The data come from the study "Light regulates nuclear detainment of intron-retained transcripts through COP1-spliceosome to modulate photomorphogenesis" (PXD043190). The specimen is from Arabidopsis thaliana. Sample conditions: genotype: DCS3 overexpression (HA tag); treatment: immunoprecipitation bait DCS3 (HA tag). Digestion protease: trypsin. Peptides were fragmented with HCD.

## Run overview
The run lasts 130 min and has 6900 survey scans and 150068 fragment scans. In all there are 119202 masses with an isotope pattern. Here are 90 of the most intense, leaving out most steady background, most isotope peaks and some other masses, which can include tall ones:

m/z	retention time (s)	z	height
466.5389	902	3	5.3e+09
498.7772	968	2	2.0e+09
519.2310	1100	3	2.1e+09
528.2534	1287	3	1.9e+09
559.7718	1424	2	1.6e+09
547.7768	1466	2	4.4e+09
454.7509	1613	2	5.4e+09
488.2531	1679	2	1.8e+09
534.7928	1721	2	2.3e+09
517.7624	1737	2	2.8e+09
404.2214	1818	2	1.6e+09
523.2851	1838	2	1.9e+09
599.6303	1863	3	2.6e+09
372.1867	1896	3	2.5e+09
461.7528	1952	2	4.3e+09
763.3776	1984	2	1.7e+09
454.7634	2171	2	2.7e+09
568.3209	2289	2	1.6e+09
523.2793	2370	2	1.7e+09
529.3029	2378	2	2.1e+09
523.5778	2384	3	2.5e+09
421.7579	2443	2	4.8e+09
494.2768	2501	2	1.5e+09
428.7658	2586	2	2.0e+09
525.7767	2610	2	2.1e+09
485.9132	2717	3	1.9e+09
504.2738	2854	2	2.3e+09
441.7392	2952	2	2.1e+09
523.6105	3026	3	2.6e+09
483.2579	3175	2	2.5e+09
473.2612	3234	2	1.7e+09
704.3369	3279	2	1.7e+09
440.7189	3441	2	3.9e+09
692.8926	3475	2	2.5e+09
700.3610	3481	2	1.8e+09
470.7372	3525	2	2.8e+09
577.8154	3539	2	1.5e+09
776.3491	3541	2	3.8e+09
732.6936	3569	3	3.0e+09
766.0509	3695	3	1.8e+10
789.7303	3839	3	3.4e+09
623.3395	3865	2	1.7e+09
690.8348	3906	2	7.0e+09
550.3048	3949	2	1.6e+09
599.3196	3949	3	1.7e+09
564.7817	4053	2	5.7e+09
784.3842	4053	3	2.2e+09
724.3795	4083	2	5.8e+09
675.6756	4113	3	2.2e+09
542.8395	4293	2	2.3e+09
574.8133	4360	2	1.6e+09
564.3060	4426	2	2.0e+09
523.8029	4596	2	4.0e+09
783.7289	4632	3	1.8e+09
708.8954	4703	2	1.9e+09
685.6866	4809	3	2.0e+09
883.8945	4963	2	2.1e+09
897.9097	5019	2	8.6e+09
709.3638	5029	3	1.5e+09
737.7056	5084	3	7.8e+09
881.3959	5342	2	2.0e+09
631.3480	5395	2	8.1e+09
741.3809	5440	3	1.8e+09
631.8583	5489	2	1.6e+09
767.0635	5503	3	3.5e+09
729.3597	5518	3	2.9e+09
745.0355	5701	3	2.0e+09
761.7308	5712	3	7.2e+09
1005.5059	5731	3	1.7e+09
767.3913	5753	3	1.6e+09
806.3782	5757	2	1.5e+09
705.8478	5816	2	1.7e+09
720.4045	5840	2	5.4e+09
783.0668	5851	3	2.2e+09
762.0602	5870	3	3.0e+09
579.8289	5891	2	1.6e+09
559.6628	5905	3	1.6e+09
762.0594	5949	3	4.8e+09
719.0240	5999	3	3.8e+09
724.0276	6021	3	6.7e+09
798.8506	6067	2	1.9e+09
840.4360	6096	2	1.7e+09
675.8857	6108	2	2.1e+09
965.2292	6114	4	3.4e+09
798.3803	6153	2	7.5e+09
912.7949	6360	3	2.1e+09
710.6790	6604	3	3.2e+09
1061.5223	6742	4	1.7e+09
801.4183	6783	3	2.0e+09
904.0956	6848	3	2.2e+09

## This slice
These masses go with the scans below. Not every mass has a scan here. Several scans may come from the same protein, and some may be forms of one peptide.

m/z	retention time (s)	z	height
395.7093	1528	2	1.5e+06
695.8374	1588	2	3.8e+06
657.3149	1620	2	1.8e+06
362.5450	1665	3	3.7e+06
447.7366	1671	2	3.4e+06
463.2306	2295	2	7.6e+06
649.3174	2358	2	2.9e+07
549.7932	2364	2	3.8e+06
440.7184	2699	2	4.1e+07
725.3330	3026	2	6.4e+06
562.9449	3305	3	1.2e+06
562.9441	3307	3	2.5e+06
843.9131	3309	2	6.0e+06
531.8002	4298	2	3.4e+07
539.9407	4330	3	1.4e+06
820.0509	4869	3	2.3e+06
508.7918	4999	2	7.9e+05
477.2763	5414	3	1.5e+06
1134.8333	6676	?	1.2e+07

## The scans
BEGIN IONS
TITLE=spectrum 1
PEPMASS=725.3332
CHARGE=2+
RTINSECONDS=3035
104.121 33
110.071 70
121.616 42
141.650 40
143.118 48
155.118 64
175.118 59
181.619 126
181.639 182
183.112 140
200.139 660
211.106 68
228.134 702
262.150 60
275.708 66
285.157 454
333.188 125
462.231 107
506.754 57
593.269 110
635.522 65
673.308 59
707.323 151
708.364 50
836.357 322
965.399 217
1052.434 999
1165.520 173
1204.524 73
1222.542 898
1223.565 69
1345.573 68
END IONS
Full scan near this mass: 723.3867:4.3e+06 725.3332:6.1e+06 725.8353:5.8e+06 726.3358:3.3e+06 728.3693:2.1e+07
Identified fragments: 175.12 = y1, 262.15 = y2, 333.19 = y3, 462.23 = y4, 593.27 = y5, 707.32 = y6, 836.36 = y7, 965.40 = y8, 1052.43 = y9, 1165.52 = y10, 1222.54 = y11, 228.13 = b2, 285.16 = b3, 1204.52 = y11-H2O, 211.11 = b2-NH3, 200.14 = a2
Assignment: NLGLSEENMEASR (prob. 99%)
From: 3-ketoacyl-CoA synthase 10 (FDH, Q570B4)

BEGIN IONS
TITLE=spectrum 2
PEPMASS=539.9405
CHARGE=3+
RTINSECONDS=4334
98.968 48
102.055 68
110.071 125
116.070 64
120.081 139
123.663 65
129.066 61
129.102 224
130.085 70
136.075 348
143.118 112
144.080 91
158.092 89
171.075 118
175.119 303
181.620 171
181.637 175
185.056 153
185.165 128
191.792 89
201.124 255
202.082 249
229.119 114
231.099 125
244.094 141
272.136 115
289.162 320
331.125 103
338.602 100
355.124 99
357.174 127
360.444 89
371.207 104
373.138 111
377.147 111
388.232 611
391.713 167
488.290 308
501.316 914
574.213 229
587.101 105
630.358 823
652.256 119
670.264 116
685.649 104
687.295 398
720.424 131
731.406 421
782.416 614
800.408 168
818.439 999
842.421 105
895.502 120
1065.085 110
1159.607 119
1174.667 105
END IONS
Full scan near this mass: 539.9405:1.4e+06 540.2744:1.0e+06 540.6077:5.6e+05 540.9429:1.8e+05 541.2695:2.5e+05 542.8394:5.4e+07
Identified fragments: 175.12 = y1, 289.16 = y2, 388.23 = y3, 501.32 = y4, 630.36 = y5, 731.41 = y6, 818.44 = y7, 202.08 = b2, 331.13 = b3, 574.21 = b5, 687.30 = b6, 158.09 = y1-NH3, 272.14 = y2-NH3, 371.21 = y3-NH3, 185.06 = b2-NH3, 670.26 = b6-NH3, 201.12 = int. LS, 229.12 = int. DL, 231.10 = int. TE, 244.09 = int. NE, 355.12 = int. EQD-H2O, 357.17 = int. QDL, 373.14 = int. EQD, 102.06 = imm. E
Assignment: SNEQDLLSTEIVNR (prob. 99%)
From: 3-ketoacyl-CoA synthase 10 (FDH, Q570B4)

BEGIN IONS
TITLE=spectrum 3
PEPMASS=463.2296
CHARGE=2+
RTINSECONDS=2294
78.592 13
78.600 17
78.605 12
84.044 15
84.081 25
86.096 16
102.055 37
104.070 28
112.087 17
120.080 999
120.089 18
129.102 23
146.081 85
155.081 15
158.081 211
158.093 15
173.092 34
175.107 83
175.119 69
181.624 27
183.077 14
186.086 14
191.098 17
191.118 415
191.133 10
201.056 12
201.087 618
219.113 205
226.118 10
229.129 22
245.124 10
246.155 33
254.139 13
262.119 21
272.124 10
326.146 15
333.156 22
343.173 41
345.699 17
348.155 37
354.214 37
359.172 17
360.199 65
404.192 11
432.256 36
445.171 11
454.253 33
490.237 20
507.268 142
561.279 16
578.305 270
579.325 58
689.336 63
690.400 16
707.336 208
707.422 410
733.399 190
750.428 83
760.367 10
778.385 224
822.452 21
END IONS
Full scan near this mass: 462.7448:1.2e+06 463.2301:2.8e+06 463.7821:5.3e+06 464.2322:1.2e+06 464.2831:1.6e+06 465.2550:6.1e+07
Identified fragments: 175.12 = y1, 246.16 = y2, 360.20 = y3, 507.27 = y4, 254.14 = y4 2+, 578.31 = y5, 778.39 = y7, 219.11 = b2, 348.16 = b3, 158.09 = y1-NH3, 229.13 = y2-NH3, 343.17 = y3-NH3, 490.24 = y4-NH3, 561.28 = y5-NH3, 689.34 = y6-H2O, 760.37 = y7-H2O, 191.12 = a2, 173.09 = int. AE-CO, 183.08 = int. AE-H2O, 186.09 = int. NA, 201.09 = int. AE, 262.12 = int. FN, 272.12 = int. AEA, 333.16 = int. AFN, 404.19 = int. AFNA, 84.04 = imm. E-H2O, 102.06 = imm. E, 112.09 = imm. R-NH3, 120.08 = imm. F
Assignment: FAEAFNAR (prob. 99%)
From: Dehydrogenase/reductase SDR family member FEY (FEY, F4JJR8)

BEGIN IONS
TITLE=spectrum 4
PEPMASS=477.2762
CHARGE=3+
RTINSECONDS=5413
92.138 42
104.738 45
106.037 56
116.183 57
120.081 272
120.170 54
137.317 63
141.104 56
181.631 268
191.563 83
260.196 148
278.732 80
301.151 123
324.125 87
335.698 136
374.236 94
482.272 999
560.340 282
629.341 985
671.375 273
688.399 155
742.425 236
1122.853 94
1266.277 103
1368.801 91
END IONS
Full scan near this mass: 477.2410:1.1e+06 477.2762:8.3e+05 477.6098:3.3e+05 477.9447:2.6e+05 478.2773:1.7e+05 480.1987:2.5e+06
Identified fragments: 260.20 = y2, 374.24 = y3, 560.34 = y5, 688.40 = y6, 482.27 = b4, 629.34 = b5, 742.43 = b6, 671.38 = y6-NH3, 335.70 = y6-H2O 2+, 301.15 = int. SVN, 120.08 = imm. F
Assignment: RLPDFLQSVNLK (prob. 99%)
From: 3-ketoacyl-CoA synthase 10 (FDH, Q570B4)

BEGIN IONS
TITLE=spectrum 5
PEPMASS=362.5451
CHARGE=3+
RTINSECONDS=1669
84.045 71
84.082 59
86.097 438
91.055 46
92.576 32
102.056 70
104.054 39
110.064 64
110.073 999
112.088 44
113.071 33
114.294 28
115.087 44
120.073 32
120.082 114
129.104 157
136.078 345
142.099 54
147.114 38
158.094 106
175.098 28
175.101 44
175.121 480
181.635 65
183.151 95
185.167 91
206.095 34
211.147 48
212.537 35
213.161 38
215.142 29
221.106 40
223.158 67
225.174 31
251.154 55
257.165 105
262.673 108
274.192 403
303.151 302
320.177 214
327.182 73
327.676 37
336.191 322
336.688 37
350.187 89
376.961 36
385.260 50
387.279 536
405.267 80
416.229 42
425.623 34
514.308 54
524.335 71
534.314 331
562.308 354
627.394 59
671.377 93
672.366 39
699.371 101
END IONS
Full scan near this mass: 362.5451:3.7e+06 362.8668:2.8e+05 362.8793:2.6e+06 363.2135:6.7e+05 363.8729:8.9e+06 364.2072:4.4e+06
Identified fragments: 175.12 = y1, 274.19 = y2, 387.28 = y3, 524.34 = y4, 262.67 = y4 2+, 320.18 = b2, 562.31 = b4, 699.37 = b5, 350.19 = b5 2+, 158.09 = y1-NH3, 257.17 = y2-NH3, 303.15 = b2-NH3, 405.27 = a3, 534.31 = a4, 671.38 = a5, 223.16 = int. HI-CO, 251.15 = int. HI, 84.05 = imm. E-H2O, 86.10 = imm. L/I, 102.06 = imm. E, 110.07 = imm. H, 112.09 = imm. R-NH3, 136.08 = imm. Y
Assignment: YRLEHIVR (prob. 99%)
From: 3-ketoacyl-CoA synthase 10 (FDH, Q570B4)

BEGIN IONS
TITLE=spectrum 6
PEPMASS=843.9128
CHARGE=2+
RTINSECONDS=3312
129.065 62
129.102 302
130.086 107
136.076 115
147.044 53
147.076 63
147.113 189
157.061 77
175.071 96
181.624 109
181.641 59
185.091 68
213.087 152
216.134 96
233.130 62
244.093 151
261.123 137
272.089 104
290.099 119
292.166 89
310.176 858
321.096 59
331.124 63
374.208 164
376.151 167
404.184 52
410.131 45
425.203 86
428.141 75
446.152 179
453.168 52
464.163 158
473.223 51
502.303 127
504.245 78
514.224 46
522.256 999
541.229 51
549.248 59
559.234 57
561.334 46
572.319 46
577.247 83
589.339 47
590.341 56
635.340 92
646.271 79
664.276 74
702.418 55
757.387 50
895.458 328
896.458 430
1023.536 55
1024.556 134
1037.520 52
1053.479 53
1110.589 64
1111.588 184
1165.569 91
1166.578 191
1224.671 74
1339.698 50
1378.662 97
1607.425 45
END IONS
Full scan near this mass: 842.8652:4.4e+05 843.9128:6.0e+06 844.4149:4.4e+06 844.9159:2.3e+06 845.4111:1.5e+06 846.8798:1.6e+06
Identified fragments: 147.11 = y1, 310.18 = y2, 425.20 = y3, 522.26 = y4, 635.34 = y5, 895.46 = y7, 1110.59 = y9, 175.07 = b2, 464.16 = b5, 577.25 = b6, 664.28 = b7, 1165.57 = b11, 129.10 = y1-H2O, 130.09 = y1-NH3, 292.17 = y2-H2O, 504.25 = y4-H2O, 157.06 = b2-H2O, 244.09 = b3-H2O, 331.12 = b4-H2O, 446.15 = b5-H2O, 559.23 = b6-H2O, 646.27 = b7-H2O, 147.08 = a2, 549.25 = a6, 185.09 = int. PD-CO, 213.09 = int. PD, 216.13 = int. SK, 233.13 = int. PY-CO, 261.12 = int. PY, 272.09 = int. SSD-H2O, 290.10 = int. SSD, 374.21 = int. PYI, 376.15 = int. PDY, 502.30 = int. KPYI, 136.08 = imm. Y
Assignment: SSSSDLSKPYIPDYK (prob. 99%)
From: 3-ketoacyl-CoA synthase 10 (FDH, Q570B4)

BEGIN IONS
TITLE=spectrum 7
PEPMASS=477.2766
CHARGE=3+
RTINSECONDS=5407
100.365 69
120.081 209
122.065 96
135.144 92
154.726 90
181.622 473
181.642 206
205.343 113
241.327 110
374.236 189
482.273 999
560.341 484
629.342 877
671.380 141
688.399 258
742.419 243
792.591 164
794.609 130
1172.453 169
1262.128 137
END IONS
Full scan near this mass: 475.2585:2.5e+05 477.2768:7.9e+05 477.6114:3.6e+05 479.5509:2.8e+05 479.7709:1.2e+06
The same precursor as scan 4 and at about the same time. The peaks in common include that scan's b4, b5, b6, y3, y5 and y6.
Identified fragments: 374.24 = y3, 560.34 = y5, 688.40 = y6, 482.27 = b4, 629.34 = b5, 742.42 = b6, 671.38 = y6-NH3, 120.08 = imm. F
Assignment: RLPDFLQSVNLK (prob. 90%)
From: 3-ketoacyl-CoA synthase 10 (FDH, Q570B4)

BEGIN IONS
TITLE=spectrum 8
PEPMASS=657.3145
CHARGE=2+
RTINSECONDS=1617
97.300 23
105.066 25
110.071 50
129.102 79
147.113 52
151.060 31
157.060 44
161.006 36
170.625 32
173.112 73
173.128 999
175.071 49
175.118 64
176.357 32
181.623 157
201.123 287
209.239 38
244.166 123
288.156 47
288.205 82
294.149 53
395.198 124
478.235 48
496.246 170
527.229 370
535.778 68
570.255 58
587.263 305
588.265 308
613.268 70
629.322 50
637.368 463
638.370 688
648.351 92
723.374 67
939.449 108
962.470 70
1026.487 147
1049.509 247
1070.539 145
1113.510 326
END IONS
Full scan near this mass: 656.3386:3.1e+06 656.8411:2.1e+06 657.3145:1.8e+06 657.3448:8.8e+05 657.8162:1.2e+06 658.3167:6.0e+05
Identified fragments: 147.11 = y1, 294.15 = y2, 395.20 = y3, 496.25 = y4, 723.37 = y6, 939.45 = y8, 1026.49 = y9, 1113.51 = y10, 201.12 = b2, 288.16 = b3, 129.10 = y1-H2O, 478.24 = y4-H2O, 1049.51 = y10-CH4SO, 173.13 = a2
Assignment: SISSSENITTM(+15.99)K (prob. 99%)
From: 3-ketoacyl-CoA synthase 10 (FDH, Q570B4)

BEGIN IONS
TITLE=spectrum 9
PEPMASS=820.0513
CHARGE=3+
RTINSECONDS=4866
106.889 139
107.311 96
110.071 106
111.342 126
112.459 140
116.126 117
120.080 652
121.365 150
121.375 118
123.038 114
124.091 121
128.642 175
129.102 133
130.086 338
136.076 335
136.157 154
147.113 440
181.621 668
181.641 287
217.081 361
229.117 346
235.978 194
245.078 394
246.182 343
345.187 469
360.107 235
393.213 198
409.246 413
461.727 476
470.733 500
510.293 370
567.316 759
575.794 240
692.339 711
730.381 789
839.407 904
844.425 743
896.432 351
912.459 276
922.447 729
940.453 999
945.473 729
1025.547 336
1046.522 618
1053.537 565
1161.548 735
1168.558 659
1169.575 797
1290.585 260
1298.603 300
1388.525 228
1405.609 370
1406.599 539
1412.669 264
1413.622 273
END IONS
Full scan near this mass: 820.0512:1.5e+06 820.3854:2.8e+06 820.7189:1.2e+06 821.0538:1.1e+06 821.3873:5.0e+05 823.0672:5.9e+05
Identified fragments: 147.11 = y1, 246.18 = y2, 409.25 = y3, 510.29 = y4, 567.32 = y5, 730.38 = y6, 844.43 = y7, 945.47 = y8, 1046.52 = y9, 1161.55 = y10, 1290.59 = y11, 1405.61 = y12, 345.19 = b3, 692.34 = b6, 839.41 = b7, 940.45 = b8, 470.73 = b8 2+, 1053.54 = b9, 1168.56 = b10, 129.10 = y1-H2O, 130.09 = y1-NH3, 922.45 = b8-H2O, 461.73 = b8-H2O 2+, 912.46 = a8, 1025.55 = a9, 217.08 = int. DT, 229.12 = int. LD, 245.08 = int. DE, 360.11 = int. DED, 120.08 = imm. F, 136.08 = imm. Y
Assignment: STRPYSFTLDEDTTNYGTYVK (prob. 99%)
From: Ubiquitin-activating enzyme E1 1 (UBA1, P93028)

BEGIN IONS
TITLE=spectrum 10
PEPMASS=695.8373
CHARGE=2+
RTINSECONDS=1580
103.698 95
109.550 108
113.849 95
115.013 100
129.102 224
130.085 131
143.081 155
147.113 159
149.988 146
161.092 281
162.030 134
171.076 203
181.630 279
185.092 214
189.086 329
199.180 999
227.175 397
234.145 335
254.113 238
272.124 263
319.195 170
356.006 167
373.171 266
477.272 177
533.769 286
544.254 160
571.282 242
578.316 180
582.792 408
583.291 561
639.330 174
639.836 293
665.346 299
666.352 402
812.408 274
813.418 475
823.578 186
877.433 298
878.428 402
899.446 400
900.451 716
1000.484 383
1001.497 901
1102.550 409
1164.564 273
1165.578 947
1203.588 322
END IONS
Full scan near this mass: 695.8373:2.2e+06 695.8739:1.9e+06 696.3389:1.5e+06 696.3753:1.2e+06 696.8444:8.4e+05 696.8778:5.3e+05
Identified fragments: 147.11 = y1, 319.20 = y3, 477.27 = y5, 578.32 = y6, 665.35 = y7, 812.41 = y8, 899.45 = y9, 1000.48 = y10, 189.09 = b2, 129.10 = y1-H2O, 130.09 = y1-NH3, 171.08 = b2-H2O, 272.12 = b3-H2O, 373.17 = b4-H2O, 161.09 = a2
Assignment: TSTTTSFSTSATAK (prob. 99%)
From: 3-ketoacyl-CoA synthase 10 (FDH, Q570B4)

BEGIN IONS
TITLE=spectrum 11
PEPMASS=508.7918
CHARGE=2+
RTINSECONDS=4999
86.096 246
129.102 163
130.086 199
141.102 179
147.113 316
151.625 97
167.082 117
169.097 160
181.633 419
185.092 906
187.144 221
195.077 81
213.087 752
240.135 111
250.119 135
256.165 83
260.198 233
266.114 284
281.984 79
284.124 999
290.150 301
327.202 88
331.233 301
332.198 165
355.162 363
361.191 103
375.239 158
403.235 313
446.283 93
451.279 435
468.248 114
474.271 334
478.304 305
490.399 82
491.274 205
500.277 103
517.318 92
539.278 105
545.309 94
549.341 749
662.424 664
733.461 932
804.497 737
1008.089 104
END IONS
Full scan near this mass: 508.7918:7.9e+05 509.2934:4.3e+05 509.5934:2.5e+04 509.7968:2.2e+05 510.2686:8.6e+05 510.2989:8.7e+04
Identified fragments: 147.11 = y1, 260.20 = y2, 331.23 = y3, 478.30 = y4, 549.34 = y5, 662.42 = y6, 733.46 = y7, 804.50 = y8, 451.28 = y9 2+, 213.09 = b2, 284.12 = b3, 355.16 = b4, 468.25 = b5, 539.28 = b6, 129.10 = y1-H2O, 130.09 = y1-NH3, 195.08 = b2-H2O, 266.11 = b3-H2O, 185.09 = a2, 500.28 = p-NH3 2+, 141.10 = int. PA-CO, 169.10 = int. PA, 240.14 = int. PAA, 256.17 = int. AAL, 290.15 = int. AFA, 327.20 = int. AALA, 332.20 = int. LAF, 403.24 = int. ALAF, 86.10 = imm. L/I
Assignment: DPAALAFAIK (prob. 99%)
From: 3-dehydroquinate synthase, chloroplastic (DHQS, Q8VYV7)

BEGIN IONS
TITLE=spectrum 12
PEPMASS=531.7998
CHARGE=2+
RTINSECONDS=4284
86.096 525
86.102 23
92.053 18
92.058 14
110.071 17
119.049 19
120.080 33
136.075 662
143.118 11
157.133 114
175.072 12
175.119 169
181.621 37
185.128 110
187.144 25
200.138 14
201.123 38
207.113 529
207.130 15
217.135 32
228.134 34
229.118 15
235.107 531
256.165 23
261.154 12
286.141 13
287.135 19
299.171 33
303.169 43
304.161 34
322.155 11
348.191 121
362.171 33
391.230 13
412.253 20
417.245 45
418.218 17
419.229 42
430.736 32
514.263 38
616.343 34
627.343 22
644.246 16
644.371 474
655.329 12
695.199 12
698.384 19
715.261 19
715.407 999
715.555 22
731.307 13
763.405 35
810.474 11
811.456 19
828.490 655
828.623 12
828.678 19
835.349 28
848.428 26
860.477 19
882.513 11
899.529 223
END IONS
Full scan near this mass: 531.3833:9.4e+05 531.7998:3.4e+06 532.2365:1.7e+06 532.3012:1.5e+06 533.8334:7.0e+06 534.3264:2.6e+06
Identified fragments: 175.12 = y1, 715.41 = y6, 828.49 = y7, 899.53 = y8, 235.11 = b2, 348.19 = b3, 698.38 = y6-NH3, 810.47 = y7-H2O, 207.11 = a2, 157.13 = int. AL-CO, 185.13 = int. AL, 201.12 = int. DL-CO, 229.12 = int. DL, 86.10 = imm. L/I, 136.08 = imm. Y
Assignment: YALKPSDLR (prob. 85%); else something else (prob. 15%)
From: WPP domain-interacting tail-anchored protein 2 (WIT2, A8MQR0)

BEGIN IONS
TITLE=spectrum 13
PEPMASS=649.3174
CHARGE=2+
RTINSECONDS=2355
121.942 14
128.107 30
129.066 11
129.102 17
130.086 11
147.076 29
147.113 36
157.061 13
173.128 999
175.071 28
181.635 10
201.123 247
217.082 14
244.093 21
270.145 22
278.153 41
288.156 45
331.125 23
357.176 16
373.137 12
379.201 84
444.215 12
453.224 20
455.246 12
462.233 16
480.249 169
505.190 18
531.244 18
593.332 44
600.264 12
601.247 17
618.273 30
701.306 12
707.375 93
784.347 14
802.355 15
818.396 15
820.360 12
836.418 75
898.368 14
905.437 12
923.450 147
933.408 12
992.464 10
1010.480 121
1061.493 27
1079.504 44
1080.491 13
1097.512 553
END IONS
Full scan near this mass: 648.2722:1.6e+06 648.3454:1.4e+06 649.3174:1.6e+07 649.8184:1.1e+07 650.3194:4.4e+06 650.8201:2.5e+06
Against scan 8, the neutral mass is about 15.99 Da lighter. Recurring here: that scan's b2, b3 and y1. Shifted by that mass: scan 8's y2 to 278.15, y3 to 379.20, y4 to 480.25, y6 to 707.38, y8 to 923.45.
Identified fragments: 147.11 = y1, 278.15 = y2, 379.20 = y3, 480.25 = y4, 593.33 = y5, 707.38 = y6, 836.42 = y7, 923.45 = y8, 462.23 = y8 2+, 1010.48 = y9, 1097.51 = y10, 201.12 = b2, 288.16 = b3, 818.40 = b8, 129.10 = y1-H2O, 130.09 = y1-NH3, 905.44 = y8-H2O, 453.22 = y8-H2O 2+, 992.46 = y9-H2O, 1079.50 = y10-H2O, 1080.49 = y10-NH3, 270.15 = b3-H2O, 357.18 = b4-H2O, 173.13 = a2, 147.08 = int. SS-CO, 157.06 = int. SS-H2O, 175.07 = int. SS, 217.08 = int. SE, 244.09 = int. EN, 331.13 = int. SEN
Assignment: SISSSENITTMK (prob. 99%)
From: 3-ketoacyl-CoA synthase 10 (FDH, Q570B4)

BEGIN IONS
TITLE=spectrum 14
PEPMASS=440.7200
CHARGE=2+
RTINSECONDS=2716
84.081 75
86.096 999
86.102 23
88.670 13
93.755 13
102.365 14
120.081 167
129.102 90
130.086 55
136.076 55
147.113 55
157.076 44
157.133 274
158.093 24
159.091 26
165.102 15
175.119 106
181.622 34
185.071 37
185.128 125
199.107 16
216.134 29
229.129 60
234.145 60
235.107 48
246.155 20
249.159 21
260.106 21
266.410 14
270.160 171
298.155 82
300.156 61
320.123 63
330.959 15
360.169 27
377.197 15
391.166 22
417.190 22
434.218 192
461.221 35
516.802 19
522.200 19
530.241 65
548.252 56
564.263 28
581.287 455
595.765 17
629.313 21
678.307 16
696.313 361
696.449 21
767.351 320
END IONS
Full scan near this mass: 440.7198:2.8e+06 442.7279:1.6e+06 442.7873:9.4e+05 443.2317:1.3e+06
Identified fragments: 175.12 = y1, 246.16 = y2, 377.20 = y3, 434.22 = y4, 581.29 = y5, 696.31 = y6, 767.35 = y7, 185.13 = b2, 300.16 = b3, 158.09 = y1-NH3, 229.13 = y2-NH3, 360.17 = y3-NH3, 417.19 = y4-NH3, 564.26 = y5-NH3, 678.31 = y6-H2O, 157.13 = a2, 260.11 = int. GMA, 320.12 = int. DFG, 86.10 = imm. L/I, 120.08 = imm. F
Assignment: IADFGMAR (prob. 99%)
From: Cysteine-rich receptor-like protein kinase 10 (CRK10, Q8GYA4) (or a close relative)

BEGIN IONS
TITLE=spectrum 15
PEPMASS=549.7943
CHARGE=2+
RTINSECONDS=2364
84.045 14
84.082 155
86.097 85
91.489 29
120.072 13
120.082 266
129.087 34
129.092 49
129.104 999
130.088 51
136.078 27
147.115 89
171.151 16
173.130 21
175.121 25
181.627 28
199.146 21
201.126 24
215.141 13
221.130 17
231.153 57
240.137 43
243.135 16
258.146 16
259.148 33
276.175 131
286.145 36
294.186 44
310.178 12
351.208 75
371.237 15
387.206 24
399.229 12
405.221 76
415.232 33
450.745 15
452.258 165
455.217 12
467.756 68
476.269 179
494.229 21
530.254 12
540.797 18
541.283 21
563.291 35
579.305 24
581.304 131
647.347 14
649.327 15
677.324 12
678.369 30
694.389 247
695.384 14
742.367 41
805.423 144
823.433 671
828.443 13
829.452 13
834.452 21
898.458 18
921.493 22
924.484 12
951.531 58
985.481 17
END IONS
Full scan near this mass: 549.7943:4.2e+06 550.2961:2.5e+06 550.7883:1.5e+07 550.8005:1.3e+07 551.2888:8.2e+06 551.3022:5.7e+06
Identified fragments: 147.12 = y1, 294.19 = y2, 351.21 = y3, 452.26 = y4, 581.30 = y5, 694.39 = y6, 823.43 = y7, 951.53 = y8, 476.27 = y8 2+, 276.18 = b2, 405.22 = b3, 647.35 = b5, 805.42 = b7, 129.10 = y1-H2O, 130.09 = y1-NH3, 563.29 = y5-H2O, 467.76 = y8-NH3 2+, 259.15 = b2-NH3, 387.21 = b3-H2O, 540.80 = p-H2O 2+, 371.24 = int. KEI, 84.05 = imm. E-H2O, 84.08 = imm. K-NH3, 86.10 = imm. L/I, 120.08 = imm. F
Assignment: FKEIETGFK (prob. 99%)
From: Chloroplastic import inner membrane translocase subunit HP30-2 (HP30-2, Q9FLT9)

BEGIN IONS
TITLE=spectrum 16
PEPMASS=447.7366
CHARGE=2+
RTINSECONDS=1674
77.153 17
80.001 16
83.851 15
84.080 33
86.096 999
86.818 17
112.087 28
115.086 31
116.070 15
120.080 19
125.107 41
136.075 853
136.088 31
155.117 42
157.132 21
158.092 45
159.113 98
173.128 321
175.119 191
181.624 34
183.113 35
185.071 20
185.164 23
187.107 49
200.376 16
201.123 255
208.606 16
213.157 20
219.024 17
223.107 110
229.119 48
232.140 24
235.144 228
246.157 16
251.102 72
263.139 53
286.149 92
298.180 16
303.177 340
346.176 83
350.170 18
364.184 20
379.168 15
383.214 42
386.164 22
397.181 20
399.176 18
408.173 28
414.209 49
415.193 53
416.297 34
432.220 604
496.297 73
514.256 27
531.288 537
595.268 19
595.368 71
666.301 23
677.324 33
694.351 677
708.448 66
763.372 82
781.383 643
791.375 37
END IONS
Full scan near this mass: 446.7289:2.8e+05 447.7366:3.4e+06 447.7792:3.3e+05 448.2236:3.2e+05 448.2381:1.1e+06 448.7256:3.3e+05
Identified fragments: 175.12 = y1, 246.16 = y2, 303.18 = y3, 432.22 = y4, 531.29 = y5, 694.35 = y6, 781.38 = y7, 201.12 = b2, 364.18 = b3, 158.09 = y1-NH3, 286.15 = y3-NH3, 414.21 = y4-H2O, 415.19 = y4-NH3, 677.32 = y6-NH3, 763.37 = y7-H2O, 183.11 = b2-H2O, 346.18 = b3-H2O, 173.13 = a2, 223.11 = int. SY-CO, 229.12 = int. VE, 235.14 = int. YV-CO, 251.10 = int. SY, 263.14 = int. YV, 350.17 = int. SYV, 86.10 = imm. L/I, 112.09 = imm. R-NH3, 136.08 = imm. Y
Assignment: LSYVEGAR (prob. 99%)
From: NAD(P)-binding Rossmann-fold superfamily protein (At3g20790, A0A384L043)

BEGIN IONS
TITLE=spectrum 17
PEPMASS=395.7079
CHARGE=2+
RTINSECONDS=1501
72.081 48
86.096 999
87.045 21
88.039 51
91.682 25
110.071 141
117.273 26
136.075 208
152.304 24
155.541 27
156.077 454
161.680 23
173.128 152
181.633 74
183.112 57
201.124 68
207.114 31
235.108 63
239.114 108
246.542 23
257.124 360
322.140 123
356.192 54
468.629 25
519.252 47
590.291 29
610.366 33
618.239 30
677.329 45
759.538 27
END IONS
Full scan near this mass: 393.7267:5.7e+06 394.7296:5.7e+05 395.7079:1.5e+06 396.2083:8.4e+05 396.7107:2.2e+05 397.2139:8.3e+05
Identified fragments: 156.08 = y1, 257.12 = y2, 356.19 = y3, 519.25 = y4, 590.29 = y5, 677.33 = y6, 201.12 = b2, 239.11 = y2-H2O, 183.11 = b2-H2O, 173.13 = a2, 207.11 = int. AY-CO, 235.11 = int. AY, 322.14 = int. SAY, 72.08 = imm. V, 86.10 = imm. L/I, 110.07 = imm. H, 136.08 = imm. Y
Assignment: ISAYVTH (prob. 99%)
From: Ribose-phosphate pyrophosphokinase 3, chloroplastic (PRS3, Q93Z66)

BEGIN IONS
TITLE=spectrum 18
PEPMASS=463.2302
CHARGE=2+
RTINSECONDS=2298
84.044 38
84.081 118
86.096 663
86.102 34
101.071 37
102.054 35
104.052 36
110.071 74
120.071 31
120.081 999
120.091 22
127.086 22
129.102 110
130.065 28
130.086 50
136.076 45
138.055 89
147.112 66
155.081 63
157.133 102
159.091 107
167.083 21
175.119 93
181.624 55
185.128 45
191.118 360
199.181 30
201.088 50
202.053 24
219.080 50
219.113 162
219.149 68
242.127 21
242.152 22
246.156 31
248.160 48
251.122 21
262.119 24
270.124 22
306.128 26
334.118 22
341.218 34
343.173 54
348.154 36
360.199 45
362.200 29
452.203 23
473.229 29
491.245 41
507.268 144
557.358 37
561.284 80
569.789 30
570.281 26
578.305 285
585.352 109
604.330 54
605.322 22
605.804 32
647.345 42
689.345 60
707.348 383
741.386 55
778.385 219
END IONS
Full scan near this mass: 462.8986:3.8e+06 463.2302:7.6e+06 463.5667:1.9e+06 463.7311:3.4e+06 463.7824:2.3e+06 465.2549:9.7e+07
Same precursor as scan 3 and at about the same time. The peaks in common include that scan's b2, b3, y1, y2, y3, y4, y5 and y7.
Identified fragments: 175.12 = y1, 246.16 = y2, 360.20 = y3, 507.27 = y4, 578.31 = y5, 707.35 = y6, 778.39 = y7, 219.11 = b2, 348.15 = b3, 343.17 = y3-NH3, 191.12 = a2, 201.09 = int. AE, 262.12 = int. FN, 84.04 = imm. E-H2O, 102.05 = imm. E, 120.08 = imm. F
Assignment: FAEAFNAR (prob. 99%)
From: Dehydrogenase/reductase SDR family member FEY (FEY, F4JJR8)

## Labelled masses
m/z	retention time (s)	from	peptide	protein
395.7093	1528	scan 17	ISAYVTH	PRS3
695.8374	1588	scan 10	TSTTTSFSTSATAK	FDH
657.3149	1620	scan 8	SISSSENITTM(+15.99)K	FDH
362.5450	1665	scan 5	YRLEHIVR	FDH
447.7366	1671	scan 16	LSYVEGAR	NAD(P)-binding Rossmann-fold superfamily protein (A0A384L043)
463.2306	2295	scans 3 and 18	FAEAFNAR	FEY
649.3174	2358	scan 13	SISSSENITTMK	FDH
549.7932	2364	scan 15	FKEIETGFK	HP30-2
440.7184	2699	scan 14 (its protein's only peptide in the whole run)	IADFGMAR	CRK10 (or a close relative) (rests on one peptide)
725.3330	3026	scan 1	NLGLSEENMEASR	FDH
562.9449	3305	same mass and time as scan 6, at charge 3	SSSSDLSKPYIPDYK	FDH
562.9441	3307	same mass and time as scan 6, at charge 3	SSSSDLSKPYIPDYK	FDH
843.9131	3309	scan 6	SSSSDLSKPYIPDYK	FDH
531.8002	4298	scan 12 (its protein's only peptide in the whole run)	YALKPSDLR	WIT2 (rests on one peptide)
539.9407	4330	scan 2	SNEQDLLSTEIVNR	FDH
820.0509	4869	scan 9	STRPYSFTLDEDTTNYGTYVK	UBA1
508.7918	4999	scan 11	DPAALAFAIK	DHQS
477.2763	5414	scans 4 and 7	RLPDFLQSVNLK	FDH
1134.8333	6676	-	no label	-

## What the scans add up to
- Scans 1, 2, 4, 5, 6, 7, 8, 10 and 13: 7 peptides of 3-ketoacyl-CoA synthase 10 (FDH, Q570B4). These scans cover residues 4-17, 38-49, 178-189, 327-334, 408-421, 427-441 and 463-475 of its 550 residues.